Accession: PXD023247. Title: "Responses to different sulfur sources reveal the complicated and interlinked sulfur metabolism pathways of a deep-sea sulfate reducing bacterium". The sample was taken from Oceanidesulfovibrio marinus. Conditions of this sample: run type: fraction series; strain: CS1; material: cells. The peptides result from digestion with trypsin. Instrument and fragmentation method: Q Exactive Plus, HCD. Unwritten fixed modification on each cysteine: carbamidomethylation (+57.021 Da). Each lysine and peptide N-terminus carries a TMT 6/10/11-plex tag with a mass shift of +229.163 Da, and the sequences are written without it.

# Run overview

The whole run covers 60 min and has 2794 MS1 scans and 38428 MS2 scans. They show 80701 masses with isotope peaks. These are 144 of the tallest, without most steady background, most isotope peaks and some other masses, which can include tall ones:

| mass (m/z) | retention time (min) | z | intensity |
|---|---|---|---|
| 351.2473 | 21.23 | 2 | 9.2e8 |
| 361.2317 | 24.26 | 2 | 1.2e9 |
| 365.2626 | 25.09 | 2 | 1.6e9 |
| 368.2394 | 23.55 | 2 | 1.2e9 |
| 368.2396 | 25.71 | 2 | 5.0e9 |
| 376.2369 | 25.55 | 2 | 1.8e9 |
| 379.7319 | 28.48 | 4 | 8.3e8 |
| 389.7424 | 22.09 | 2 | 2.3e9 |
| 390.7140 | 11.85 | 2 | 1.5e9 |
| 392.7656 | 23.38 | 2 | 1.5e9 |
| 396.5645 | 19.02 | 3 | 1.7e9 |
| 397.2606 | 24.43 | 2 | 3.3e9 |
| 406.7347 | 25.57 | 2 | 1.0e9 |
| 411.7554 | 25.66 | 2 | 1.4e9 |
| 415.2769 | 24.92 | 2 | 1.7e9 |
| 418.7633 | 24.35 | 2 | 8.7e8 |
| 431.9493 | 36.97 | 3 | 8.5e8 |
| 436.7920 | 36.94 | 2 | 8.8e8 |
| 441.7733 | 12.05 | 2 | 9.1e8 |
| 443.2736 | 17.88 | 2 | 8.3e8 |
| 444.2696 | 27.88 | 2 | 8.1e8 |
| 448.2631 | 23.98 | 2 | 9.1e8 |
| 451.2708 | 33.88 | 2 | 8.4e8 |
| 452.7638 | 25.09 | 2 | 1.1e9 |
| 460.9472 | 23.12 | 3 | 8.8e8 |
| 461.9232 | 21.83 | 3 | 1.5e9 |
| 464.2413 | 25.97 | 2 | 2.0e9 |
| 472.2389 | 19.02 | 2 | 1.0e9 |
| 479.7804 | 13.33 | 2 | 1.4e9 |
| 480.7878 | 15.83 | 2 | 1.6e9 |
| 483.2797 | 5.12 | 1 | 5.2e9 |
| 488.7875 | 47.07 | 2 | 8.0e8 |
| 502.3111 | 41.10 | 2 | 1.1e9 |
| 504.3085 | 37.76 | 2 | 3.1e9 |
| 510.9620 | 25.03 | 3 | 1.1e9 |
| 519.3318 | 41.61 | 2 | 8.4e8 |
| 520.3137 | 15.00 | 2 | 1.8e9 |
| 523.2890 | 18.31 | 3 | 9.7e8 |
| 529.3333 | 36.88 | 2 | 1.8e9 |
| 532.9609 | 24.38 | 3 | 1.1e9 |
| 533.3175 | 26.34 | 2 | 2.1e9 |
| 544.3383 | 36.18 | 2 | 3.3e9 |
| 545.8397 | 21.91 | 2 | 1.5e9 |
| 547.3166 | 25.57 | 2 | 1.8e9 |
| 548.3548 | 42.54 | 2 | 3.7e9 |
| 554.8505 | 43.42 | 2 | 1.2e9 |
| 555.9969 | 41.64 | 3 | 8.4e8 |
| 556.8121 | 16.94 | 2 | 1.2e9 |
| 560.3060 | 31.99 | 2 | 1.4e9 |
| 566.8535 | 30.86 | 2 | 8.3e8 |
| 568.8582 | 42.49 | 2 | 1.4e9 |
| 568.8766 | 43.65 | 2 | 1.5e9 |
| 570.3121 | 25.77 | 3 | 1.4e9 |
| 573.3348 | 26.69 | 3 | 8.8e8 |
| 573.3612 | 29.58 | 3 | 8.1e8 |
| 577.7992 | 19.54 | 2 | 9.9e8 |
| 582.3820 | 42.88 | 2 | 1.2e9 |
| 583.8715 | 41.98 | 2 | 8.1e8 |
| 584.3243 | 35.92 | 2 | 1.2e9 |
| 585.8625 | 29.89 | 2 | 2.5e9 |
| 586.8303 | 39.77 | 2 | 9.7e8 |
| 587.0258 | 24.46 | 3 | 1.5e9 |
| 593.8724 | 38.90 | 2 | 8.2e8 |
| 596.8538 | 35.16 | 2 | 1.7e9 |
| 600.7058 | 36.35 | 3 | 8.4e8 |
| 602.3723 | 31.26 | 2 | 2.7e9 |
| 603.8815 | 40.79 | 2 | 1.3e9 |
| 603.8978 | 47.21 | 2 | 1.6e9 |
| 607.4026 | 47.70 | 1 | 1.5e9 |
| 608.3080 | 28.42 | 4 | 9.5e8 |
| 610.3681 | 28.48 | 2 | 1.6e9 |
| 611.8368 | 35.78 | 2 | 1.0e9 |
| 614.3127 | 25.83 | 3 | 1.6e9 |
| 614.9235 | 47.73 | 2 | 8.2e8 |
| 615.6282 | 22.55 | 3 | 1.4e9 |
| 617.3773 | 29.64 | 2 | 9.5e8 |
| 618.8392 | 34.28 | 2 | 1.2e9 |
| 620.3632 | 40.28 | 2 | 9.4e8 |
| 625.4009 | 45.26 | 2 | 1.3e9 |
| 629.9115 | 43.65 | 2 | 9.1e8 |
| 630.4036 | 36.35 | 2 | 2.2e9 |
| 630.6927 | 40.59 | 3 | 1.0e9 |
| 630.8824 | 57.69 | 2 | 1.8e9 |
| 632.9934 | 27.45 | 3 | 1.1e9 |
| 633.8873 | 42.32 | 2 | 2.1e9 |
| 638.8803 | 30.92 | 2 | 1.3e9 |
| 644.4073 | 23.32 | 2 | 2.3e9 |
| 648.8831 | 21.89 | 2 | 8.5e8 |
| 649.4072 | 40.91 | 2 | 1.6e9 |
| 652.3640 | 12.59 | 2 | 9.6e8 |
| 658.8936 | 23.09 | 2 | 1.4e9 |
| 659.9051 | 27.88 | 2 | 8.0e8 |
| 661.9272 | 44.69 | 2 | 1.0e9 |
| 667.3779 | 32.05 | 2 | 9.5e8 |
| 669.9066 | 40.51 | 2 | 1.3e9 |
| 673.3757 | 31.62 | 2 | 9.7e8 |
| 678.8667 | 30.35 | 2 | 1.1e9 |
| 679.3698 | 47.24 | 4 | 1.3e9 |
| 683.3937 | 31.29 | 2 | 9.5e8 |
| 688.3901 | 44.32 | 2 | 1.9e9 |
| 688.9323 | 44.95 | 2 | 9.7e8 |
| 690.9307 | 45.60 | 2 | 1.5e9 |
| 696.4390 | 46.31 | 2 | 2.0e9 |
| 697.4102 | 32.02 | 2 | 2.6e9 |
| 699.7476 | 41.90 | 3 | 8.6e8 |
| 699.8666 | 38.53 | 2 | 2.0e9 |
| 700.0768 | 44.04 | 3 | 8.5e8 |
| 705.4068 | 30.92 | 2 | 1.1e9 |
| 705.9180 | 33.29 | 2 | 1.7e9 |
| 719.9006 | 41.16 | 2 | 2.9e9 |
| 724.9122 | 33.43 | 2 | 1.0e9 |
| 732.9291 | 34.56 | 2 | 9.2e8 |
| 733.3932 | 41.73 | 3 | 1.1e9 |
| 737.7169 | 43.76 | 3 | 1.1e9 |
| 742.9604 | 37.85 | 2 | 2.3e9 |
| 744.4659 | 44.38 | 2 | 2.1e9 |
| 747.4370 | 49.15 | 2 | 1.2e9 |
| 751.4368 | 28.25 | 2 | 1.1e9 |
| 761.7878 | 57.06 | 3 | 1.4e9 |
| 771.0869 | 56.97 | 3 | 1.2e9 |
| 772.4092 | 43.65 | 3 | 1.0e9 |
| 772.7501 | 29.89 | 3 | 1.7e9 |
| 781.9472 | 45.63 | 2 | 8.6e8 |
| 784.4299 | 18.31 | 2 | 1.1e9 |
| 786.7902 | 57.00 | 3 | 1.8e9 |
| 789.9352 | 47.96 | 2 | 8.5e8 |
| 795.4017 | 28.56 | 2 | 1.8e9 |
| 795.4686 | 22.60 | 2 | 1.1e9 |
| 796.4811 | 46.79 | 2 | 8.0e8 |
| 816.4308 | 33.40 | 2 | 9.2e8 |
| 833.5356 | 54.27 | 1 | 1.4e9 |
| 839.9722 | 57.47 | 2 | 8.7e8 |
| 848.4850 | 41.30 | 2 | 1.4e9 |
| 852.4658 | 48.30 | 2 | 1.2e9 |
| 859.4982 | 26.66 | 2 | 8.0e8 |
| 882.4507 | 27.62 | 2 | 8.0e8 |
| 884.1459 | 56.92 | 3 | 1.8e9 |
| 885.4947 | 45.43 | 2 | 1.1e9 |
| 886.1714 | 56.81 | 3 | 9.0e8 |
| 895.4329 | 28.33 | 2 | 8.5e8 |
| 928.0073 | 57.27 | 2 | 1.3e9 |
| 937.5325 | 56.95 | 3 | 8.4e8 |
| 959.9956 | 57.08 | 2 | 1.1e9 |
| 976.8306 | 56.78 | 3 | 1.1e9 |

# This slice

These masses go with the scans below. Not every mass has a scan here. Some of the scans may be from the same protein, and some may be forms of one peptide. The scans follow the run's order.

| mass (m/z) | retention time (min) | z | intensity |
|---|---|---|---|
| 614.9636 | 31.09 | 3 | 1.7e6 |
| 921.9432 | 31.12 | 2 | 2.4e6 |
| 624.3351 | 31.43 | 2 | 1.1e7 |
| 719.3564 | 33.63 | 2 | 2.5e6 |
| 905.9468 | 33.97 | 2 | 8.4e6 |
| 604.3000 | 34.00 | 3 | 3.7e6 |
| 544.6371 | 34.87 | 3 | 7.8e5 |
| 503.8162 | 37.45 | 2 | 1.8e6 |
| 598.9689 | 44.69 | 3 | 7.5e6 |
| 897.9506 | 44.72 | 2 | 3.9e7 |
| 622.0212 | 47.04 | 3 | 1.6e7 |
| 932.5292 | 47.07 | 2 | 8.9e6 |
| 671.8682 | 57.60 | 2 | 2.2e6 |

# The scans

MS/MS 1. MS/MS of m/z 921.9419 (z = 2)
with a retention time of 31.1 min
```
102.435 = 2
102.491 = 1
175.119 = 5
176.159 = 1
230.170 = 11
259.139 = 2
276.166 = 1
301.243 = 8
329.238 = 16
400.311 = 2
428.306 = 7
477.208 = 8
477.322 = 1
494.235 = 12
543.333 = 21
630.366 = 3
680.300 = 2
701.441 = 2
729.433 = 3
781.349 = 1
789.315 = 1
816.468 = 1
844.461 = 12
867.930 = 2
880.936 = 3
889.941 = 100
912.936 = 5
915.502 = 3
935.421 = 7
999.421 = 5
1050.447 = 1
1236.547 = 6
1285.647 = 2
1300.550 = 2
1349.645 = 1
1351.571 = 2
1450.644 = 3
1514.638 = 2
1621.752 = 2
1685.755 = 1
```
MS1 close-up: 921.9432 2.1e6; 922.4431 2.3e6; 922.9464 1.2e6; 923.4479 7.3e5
Fragment assignments: y1 +R at 175.119, y2 +T at 276.166, y3 +W[Dioxidation] at 494.235, y5 +AD at 680.300, y6 +T at 781.349, y8 +AM[Oxidation] at 999.421, y11 +SVD at 1300.550, y13 +VD at 1514.638, b1 +V at 329.238, b2 +V at 428.306, b3 +D at 543.333, b4 +S at 630.366, b5 +V at 729.433, b6 +D at 844.461, b7 +A at 915.502, b11 at 1349.645, y2-NH3 at 259.139, y3-NH3 at 477.208, y8-CH4SO at 935.421, y9-CH4SO at 1050.447, y11-CH4SO at 1236.547, y12-CH4SO at 1351.571, y13-CH4SO at 1450.644, b11-CH4SO at 1285.647, a1 at 301.243, a2 at 400.311, a5 at 701.441, a6 at 816.468, parent-CH4SO 2+ at 889.941, parent-H2O 2+ at 912.936, intact tag at 230.170
ID: VVDSVDAM[Oxidation]TADW[Dioxidation]TR
Estimated confidence: 0.90
From: GMP synthase [glutamine-hydrolyzing] (guaA, A0A6M4X9F0)

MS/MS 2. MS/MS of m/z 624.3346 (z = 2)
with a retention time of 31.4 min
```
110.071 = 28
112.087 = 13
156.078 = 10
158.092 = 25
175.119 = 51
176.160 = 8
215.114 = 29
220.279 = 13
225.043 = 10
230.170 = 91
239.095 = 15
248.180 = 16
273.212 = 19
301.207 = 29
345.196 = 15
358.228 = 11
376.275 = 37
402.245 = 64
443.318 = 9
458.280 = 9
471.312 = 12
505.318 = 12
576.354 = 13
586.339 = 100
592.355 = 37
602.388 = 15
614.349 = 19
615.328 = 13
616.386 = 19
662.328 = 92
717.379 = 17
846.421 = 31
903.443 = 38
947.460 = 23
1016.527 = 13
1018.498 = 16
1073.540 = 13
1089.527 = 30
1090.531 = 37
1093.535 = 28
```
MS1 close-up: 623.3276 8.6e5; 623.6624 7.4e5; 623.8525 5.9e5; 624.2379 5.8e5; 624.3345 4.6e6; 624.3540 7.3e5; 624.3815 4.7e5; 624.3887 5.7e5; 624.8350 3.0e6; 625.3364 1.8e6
Fragment assignments: y1 +R at 175.119, y4 +GLG at 402.245, y6 +ME at 662.328, y9 +GLD at 947.460, b1 +A at 301.207, b2 +G at 358.228, b3 +L at 471.312, b4 +D at 586.339, b5 +M at 717.379, b6 +E at 846.421, b7 +G at 903.443, b8 +L at 1016.527, b9 +G at 1073.540, y1-NH3 at 158.092, y2-NH3 at 215.114, a1 at 273.212, a3 at 443.318, parent-H2O 2+ at 615.328, imm. R-NH3 at 112.087, intact tag at 230.170
ID: AGLDMEGLGR
Estimated confidence: 0.99
From: DNA ligase (ligA, A0ABX6ND56)

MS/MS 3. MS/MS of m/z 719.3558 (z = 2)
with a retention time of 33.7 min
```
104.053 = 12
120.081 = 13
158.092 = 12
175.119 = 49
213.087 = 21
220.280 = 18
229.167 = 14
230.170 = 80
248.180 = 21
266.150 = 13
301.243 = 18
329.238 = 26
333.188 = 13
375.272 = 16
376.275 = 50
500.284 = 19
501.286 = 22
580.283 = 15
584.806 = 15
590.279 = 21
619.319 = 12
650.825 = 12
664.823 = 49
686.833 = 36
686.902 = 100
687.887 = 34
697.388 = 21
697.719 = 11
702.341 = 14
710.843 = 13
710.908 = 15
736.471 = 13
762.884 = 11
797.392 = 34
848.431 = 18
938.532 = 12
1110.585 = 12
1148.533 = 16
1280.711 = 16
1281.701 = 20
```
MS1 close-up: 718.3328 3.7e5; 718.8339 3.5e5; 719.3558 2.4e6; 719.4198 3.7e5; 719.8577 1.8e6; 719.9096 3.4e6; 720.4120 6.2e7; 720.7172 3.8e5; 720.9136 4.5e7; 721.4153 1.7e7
Fragment assignments: y1 +R at 175.119, y3 +AS at 333.188, y8 at 848.431, b3 +NMD at 590.279, y1-NH3 at 158.092, parent-NH3 2+ at 710.843, imm. M at 104.053, intact tag at 230.170
ID: NMDALMAEASR
Estimated confidence: 0.90
From: DNA ligase (ligA, A0ABX6ND56)

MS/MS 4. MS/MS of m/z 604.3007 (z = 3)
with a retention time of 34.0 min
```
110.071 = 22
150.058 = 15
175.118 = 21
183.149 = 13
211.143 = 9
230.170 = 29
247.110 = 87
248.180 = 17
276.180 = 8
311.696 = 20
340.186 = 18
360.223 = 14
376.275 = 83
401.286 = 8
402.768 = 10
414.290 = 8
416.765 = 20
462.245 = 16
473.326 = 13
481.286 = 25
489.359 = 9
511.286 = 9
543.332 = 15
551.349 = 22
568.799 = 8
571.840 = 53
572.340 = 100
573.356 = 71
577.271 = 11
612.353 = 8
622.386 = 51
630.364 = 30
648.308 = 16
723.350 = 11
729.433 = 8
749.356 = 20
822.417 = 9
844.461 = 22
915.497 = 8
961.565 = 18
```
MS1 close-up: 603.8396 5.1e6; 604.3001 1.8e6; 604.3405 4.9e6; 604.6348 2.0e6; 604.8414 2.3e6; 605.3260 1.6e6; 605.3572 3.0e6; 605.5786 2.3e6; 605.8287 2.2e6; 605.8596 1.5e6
Against scan 1, the neutral mass is about 31.99 Da lighter. The peaks in common include that scan's b3, b4, b5, b6, b7 and y1. Moved by the same mass: that scan's y3 to 462.245, y5 to 648.308, y6 to 749.356.
Fragment assignments: y1 +R at 175.118, y3 +WT at 462.245, y4 +D at 577.271, y5 +A at 648.308, y6 +T at 749.356, b3 +VVD at 543.332, b4 +S at 630.364, b5 +V at 729.433, b6 +D at 844.461, b7 +A at 915.497, b4-H2O at 612.353, intact tag at 230.170
ID: VVDSVDAM[Oxidation]TADWTR
Estimated confidence: 0.99
From: GMP synthase [glutamine-hydrolyzing] (guaA, A0A6M4X9F0)

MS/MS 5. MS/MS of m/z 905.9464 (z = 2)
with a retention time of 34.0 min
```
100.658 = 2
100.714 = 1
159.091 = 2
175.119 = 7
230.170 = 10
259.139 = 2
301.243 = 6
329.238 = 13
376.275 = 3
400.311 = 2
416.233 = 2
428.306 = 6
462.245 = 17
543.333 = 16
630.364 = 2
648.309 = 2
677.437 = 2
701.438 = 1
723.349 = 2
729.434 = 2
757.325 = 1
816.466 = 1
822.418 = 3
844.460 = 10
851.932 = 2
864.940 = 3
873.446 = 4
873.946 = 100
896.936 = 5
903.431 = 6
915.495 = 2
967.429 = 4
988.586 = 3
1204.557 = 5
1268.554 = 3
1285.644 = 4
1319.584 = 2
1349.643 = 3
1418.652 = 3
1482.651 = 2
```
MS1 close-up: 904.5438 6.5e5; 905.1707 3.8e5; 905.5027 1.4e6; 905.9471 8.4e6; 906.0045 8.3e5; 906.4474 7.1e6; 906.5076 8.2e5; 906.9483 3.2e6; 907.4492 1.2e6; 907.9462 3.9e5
Same neutral mass as scan 4, in a different charge state and at about the same time. Recurring here: that scan's b3, b4, b5, b6, b7, y1, y3 and y5.
Fragment assignments: y1 +R at 175.119, y3 +WT at 462.245, y5 +AD at 648.309, y8 +AM[Oxidation]T at 967.429, y11 +SVD at 1268.554, y13 +VD at 1482.651, b1 +V at 329.238, b2 +V at 428.306, b3 +D at 543.333, b4 +S at 630.364, b5 +V at 729.434, b6 +D at 844.460, b7 +A at 915.495, b11 at 1349.643, y2-NH3 at 259.139, y8-CH4SO at 903.431, y11-CH4SO at 1204.557, y12-CH4SO at 1319.584, y13-CH4SO at 1418.652, b11-CH4SO at 1285.644, a1 at 301.243, a2 at 400.311, a5 at 701.438, a6 at 816.466, parent-CH4SO 2+ at 873.946, parent-H2O 2+ at 896.936, imm. W at 159.091, intact tag at 230.170
ID: VVDSVDAM[Oxidation]TADWTR
Estimated confidence: 0.99
From: GMP synthase [glutamine-hydrolyzing] (guaA, A0A6M4X9F0)
Probably co-isolated: ADGSYVPVDSTIK/2 at m/z 905.50, with y1 at 376.275, b2 at 416.233, y4 at 677.437, b5 at 723.349, b6 at 822.418, y7 at 988.586

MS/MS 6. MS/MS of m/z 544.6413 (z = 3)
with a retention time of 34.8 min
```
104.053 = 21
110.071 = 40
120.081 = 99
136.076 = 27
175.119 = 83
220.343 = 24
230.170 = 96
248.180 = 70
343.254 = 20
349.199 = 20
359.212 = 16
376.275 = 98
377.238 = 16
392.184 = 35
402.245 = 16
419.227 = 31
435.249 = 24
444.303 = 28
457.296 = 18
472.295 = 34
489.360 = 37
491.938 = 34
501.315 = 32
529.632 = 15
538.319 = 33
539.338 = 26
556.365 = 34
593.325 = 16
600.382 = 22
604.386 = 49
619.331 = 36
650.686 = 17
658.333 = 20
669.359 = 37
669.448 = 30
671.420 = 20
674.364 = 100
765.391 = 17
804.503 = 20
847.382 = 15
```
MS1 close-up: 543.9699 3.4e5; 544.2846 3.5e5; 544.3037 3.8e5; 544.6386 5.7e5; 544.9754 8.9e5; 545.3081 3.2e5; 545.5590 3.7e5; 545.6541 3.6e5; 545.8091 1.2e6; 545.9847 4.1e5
Fragment assignments: y1 +R at 175.119, y3 +VQ at 402.245, y4 +V at 501.315, y5 +V at 600.382, b1 +E at 359.212, b2 +L at 472.295, b3 +M[Oxidation] at 619.331, a2 at 444.303, imm. M at 104.053, intact tag at 230.170
ID: ELM[Oxidation]IGDQVVVQR
Estimated confidence: 0.75
From: DNA ligase (ligA, A0ABX6ND56), if the peptide is right

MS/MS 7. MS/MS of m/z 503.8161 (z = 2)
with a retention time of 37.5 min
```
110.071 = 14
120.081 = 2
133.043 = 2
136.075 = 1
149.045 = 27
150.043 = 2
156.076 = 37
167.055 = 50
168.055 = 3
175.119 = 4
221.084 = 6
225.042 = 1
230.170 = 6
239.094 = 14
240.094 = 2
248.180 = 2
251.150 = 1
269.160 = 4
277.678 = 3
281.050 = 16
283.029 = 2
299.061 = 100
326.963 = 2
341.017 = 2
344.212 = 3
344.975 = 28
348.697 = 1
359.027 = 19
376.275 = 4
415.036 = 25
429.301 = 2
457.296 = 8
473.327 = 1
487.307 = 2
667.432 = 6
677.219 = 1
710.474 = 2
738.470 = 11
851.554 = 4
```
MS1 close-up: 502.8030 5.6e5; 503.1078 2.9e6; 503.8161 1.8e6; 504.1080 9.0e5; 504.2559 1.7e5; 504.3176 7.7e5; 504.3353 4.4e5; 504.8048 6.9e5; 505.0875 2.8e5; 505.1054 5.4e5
Fragment assignments: y1 +H at 156.076, y2 +L at 269.160, b1 +N at 344.212, b2 +L at 457.296, b4 +PL at 667.432, b5 +A at 738.470, b6 +L at 851.554, y2-H2O at 251.150, a2 at 429.301, a5 at 710.474, imm. H at 110.071, intact tag at 230.170
ID: NLPLALH
Estimated confidence: 0.98
From: DNA ligase (ligA, A0ABX6ND56)

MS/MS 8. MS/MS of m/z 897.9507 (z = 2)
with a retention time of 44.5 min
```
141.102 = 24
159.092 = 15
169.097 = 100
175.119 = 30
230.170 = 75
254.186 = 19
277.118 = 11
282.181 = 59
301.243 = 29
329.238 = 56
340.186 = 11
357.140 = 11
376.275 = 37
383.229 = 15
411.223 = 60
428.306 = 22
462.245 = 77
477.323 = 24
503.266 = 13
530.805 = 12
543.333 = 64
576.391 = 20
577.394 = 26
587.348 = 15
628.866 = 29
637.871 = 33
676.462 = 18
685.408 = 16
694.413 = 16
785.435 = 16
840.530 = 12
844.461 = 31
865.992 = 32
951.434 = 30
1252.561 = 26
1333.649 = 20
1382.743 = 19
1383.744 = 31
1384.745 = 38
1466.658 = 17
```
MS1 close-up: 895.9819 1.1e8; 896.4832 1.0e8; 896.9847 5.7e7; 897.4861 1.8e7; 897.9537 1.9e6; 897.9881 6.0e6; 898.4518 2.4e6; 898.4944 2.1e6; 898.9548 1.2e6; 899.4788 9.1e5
Relative to scan 5, the neutral mass is about 15.99 Da lighter. The peaks in common include that scan's b1, b2, b3, b6, y1 and y3. Shifted by that mass: scan 5's b11 to 1333.649, y8 to 951.434, y11 to 1252.561, y13 to 1466.658.
Fragment assignments: y1 +R at 175.119, y3 +WT at 462.245, y8 at 951.434, y11 +SVD at 1252.561, y13 +VD at 1466.658, b1 +V at 329.238, b2 +V at 428.306, b3 +D at 543.333, b6 +SVD at 844.461, b11 at 1333.649, a1 at 301.243, imm. W at 159.092, intact tag at 230.170
ID: VVDSVDAMTADWTR
Estimated confidence: 0.90
From: GMP synthase [glutamine-hydrolyzing] (guaA, A0A6M4X9F0)

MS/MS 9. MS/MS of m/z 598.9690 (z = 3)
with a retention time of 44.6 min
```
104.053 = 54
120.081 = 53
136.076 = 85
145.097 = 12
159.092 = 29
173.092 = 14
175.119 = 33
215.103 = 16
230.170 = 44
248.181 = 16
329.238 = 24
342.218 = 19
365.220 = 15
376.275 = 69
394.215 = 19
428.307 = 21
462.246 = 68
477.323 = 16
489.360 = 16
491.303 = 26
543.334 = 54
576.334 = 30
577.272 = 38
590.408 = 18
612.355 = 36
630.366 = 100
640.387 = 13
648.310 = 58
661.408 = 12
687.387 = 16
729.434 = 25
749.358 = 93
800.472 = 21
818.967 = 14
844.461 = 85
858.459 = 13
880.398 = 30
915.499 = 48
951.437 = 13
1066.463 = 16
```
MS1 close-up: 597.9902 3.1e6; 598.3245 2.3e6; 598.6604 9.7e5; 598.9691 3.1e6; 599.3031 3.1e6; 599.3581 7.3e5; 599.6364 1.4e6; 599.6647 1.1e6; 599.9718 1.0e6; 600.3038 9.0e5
Same neutral mass as scan 8, in a different charge state and at about the same time. Shared peaks include scan 8's b1, b2, b3, b6, y1, y3 and y8.
Fragment assignments: y1 +R at 175.119, y3 +WT at 462.246, y4 +D at 577.272, y5 +A at 648.310, y6 +T at 749.358, y7 +M at 880.398, y8 +A at 951.437, y9 +D at 1066.463, b1 +V at 329.238, b2 +V at 428.307, b3 +D at 543.334, b4 +S at 630.366, b5 +V at 729.434, b6 +D at 844.461, b7 +A at 915.499, b4-H2O at 612.355, TA-CO internal at 145.097, TA internal at 173.092, VD internal at 215.103, imm. M at 104.053, imm. W at 159.092, intact tag at 230.170
ID: VVDSVDAMTADWTR
Estimated confidence: 0.99
From: GMP synthase [glutamine-hydrolyzing] (guaA, A0A6M4X9F0)

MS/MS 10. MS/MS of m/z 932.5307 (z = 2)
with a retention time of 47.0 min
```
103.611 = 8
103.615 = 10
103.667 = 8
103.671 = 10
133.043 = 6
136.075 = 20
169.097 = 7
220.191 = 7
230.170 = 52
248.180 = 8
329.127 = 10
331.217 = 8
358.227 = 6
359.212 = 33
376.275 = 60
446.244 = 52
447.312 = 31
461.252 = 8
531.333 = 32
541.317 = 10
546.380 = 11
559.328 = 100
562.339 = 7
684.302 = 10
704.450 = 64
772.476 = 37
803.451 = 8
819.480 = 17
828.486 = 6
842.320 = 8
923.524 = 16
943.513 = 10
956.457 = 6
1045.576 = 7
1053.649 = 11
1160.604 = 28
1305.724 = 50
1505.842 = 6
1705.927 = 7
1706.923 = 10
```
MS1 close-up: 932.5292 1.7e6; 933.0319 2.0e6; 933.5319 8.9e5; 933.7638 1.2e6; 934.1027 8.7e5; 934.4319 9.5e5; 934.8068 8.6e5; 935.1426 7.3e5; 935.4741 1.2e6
Fragment assignments: y1 +K at 376.275, y2 +A at 447.312, y3 +V at 546.380, y5 +GT at 704.450, y6 +D at 819.480, y10 at 1305.724, y12 +SL at 1505.842, b1 +E at 359.212, b2 +S at 446.244, b3 +L at 559.328, b5 +PF at 803.451, b7 +EI at 1045.576, b8 +D at 1160.604, b3-H2O at 541.317, a1 at 331.217, a3 at 531.333, parent-H2O 2+ at 923.524, intact tag at 230.170
ID: ESLPFEIDGTVAK
Estimated confidence: 0.99
From: DNA ligase (ligA, A0ABX6ND56)

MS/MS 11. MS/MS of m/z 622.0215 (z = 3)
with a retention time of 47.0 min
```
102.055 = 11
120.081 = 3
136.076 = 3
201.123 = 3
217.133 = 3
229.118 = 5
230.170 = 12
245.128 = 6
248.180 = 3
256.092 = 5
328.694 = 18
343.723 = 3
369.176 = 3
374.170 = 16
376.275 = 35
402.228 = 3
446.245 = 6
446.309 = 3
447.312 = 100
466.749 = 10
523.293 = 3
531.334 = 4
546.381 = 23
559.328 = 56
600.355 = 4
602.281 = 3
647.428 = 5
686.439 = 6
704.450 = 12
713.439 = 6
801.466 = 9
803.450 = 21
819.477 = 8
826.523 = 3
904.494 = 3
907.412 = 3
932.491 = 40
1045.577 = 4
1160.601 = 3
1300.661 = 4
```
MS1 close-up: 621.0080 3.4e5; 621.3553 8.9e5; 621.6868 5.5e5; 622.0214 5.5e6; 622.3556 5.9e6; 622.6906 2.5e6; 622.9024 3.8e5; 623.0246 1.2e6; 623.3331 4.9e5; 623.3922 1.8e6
Same neutral mass as scan 10, in a different charge state and at about the same time. Shared peaks include scan 10's b5, b7, b8, y1, y2, y3, y5 and y6.
Fragment assignments: y1 +K at 376.275, y2 +A at 447.312, y3 +V at 546.381, y4 +T at 647.428, y5 +G at 704.450, y6 +D at 819.477, b2 +ES at 446.245, b3 +L at 559.328, b5 +PF at 803.450, b6 +E at 932.491, b7 +I at 1045.577, b8 +D at 1160.601, y5-H2O at 686.439, y5-H2O 2+ at 343.723, y6-H2O at 801.466, b10-H2O at 1300.661, a3 at 531.334, a6 at 904.494, SL internal at 201.123, PF-CO internal at 217.133, ID internal at 229.118, PF internal at 245.128, PFE internal at 374.170, PFEID internal at 602.281, imm. E at 102.055, imm. F at 120.081, intact tag at 230.170
ID: ESLPFEIDGTVAK
Estimated confidence: 0.99
From: DNA ligase (ligA, A0ABX6ND56)

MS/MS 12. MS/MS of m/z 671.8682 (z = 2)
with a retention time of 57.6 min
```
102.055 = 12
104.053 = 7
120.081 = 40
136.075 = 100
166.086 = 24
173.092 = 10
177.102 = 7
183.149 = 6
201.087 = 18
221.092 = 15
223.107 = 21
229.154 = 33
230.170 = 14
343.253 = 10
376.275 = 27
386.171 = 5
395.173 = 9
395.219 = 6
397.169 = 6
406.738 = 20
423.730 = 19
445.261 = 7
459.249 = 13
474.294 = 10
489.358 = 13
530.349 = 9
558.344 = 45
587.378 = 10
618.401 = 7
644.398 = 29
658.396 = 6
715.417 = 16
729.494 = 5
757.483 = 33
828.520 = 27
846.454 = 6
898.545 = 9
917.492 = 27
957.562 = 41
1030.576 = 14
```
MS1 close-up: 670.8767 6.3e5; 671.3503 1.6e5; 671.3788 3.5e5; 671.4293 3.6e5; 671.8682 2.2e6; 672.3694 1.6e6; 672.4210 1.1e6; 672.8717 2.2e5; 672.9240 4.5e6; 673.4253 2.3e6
Fragment assignments: y1 +F at 166.086, y2 +G at 223.107, y3 +Y at 386.171, b1 +L at 343.253, b2 +M at 474.294, b3 +L at 587.378, b4 +G at 644.398, b5 +L at 757.483, b6 +A at 828.520, b7 +E at 957.562, AE-CO internal at 173.092, AE internal at 201.087, YG internal at 221.092, imm. E at 102.055, imm. M at 104.053, imm. F at 120.081, imm. Y at 136.075, intact tag at 230.170
ID: LMLGLAEYGF
Estimated confidence: 0.99
From: DNA ligase (ligA, A0ABX6ND56)

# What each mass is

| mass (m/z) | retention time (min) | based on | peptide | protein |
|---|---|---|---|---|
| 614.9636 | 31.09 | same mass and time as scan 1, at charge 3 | VVDSVDAM[Oxidation]TADW[Dioxidation]TR | guaA |
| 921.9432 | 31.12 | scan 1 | VVDSVDAM[Oxidation]TADW[Dioxidation]TR | guaA |
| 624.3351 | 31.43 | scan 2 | AGLDMEGLGR | ligA |
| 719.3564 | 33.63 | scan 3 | NMDALMAEASR | ligA |
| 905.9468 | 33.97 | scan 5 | VVDSVDAM[Oxidation]TADWTR | guaA |
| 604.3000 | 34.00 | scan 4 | VVDSVDAM[Oxidation]TADWTR | guaA |
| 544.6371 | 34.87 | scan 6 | ELM[Oxidation]IGDQVVVQR (uncertain) | ligA, if the peptide is right |
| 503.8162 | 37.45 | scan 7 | NLPLALH | ligA |
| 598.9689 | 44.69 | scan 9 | VVDSVDAMTADWTR | guaA |
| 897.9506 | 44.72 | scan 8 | VVDSVDAMTADWTR | guaA |
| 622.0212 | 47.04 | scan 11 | ESLPFEIDGTVAK | ligA |
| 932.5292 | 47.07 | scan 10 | ESLPFEIDGTVAK | ligA |
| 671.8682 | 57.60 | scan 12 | LMLGLAEYGF | ligA |

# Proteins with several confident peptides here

- Scans 2, 3, 7, 10, 11 and 12: 5 peptides of DNA ligase (ligA, A0ABX6ND56). These scans cover residues 162-168, 258-267, 294-306, 462-471 and 549-559 of its 696 residues. Scan 6 may belong here too.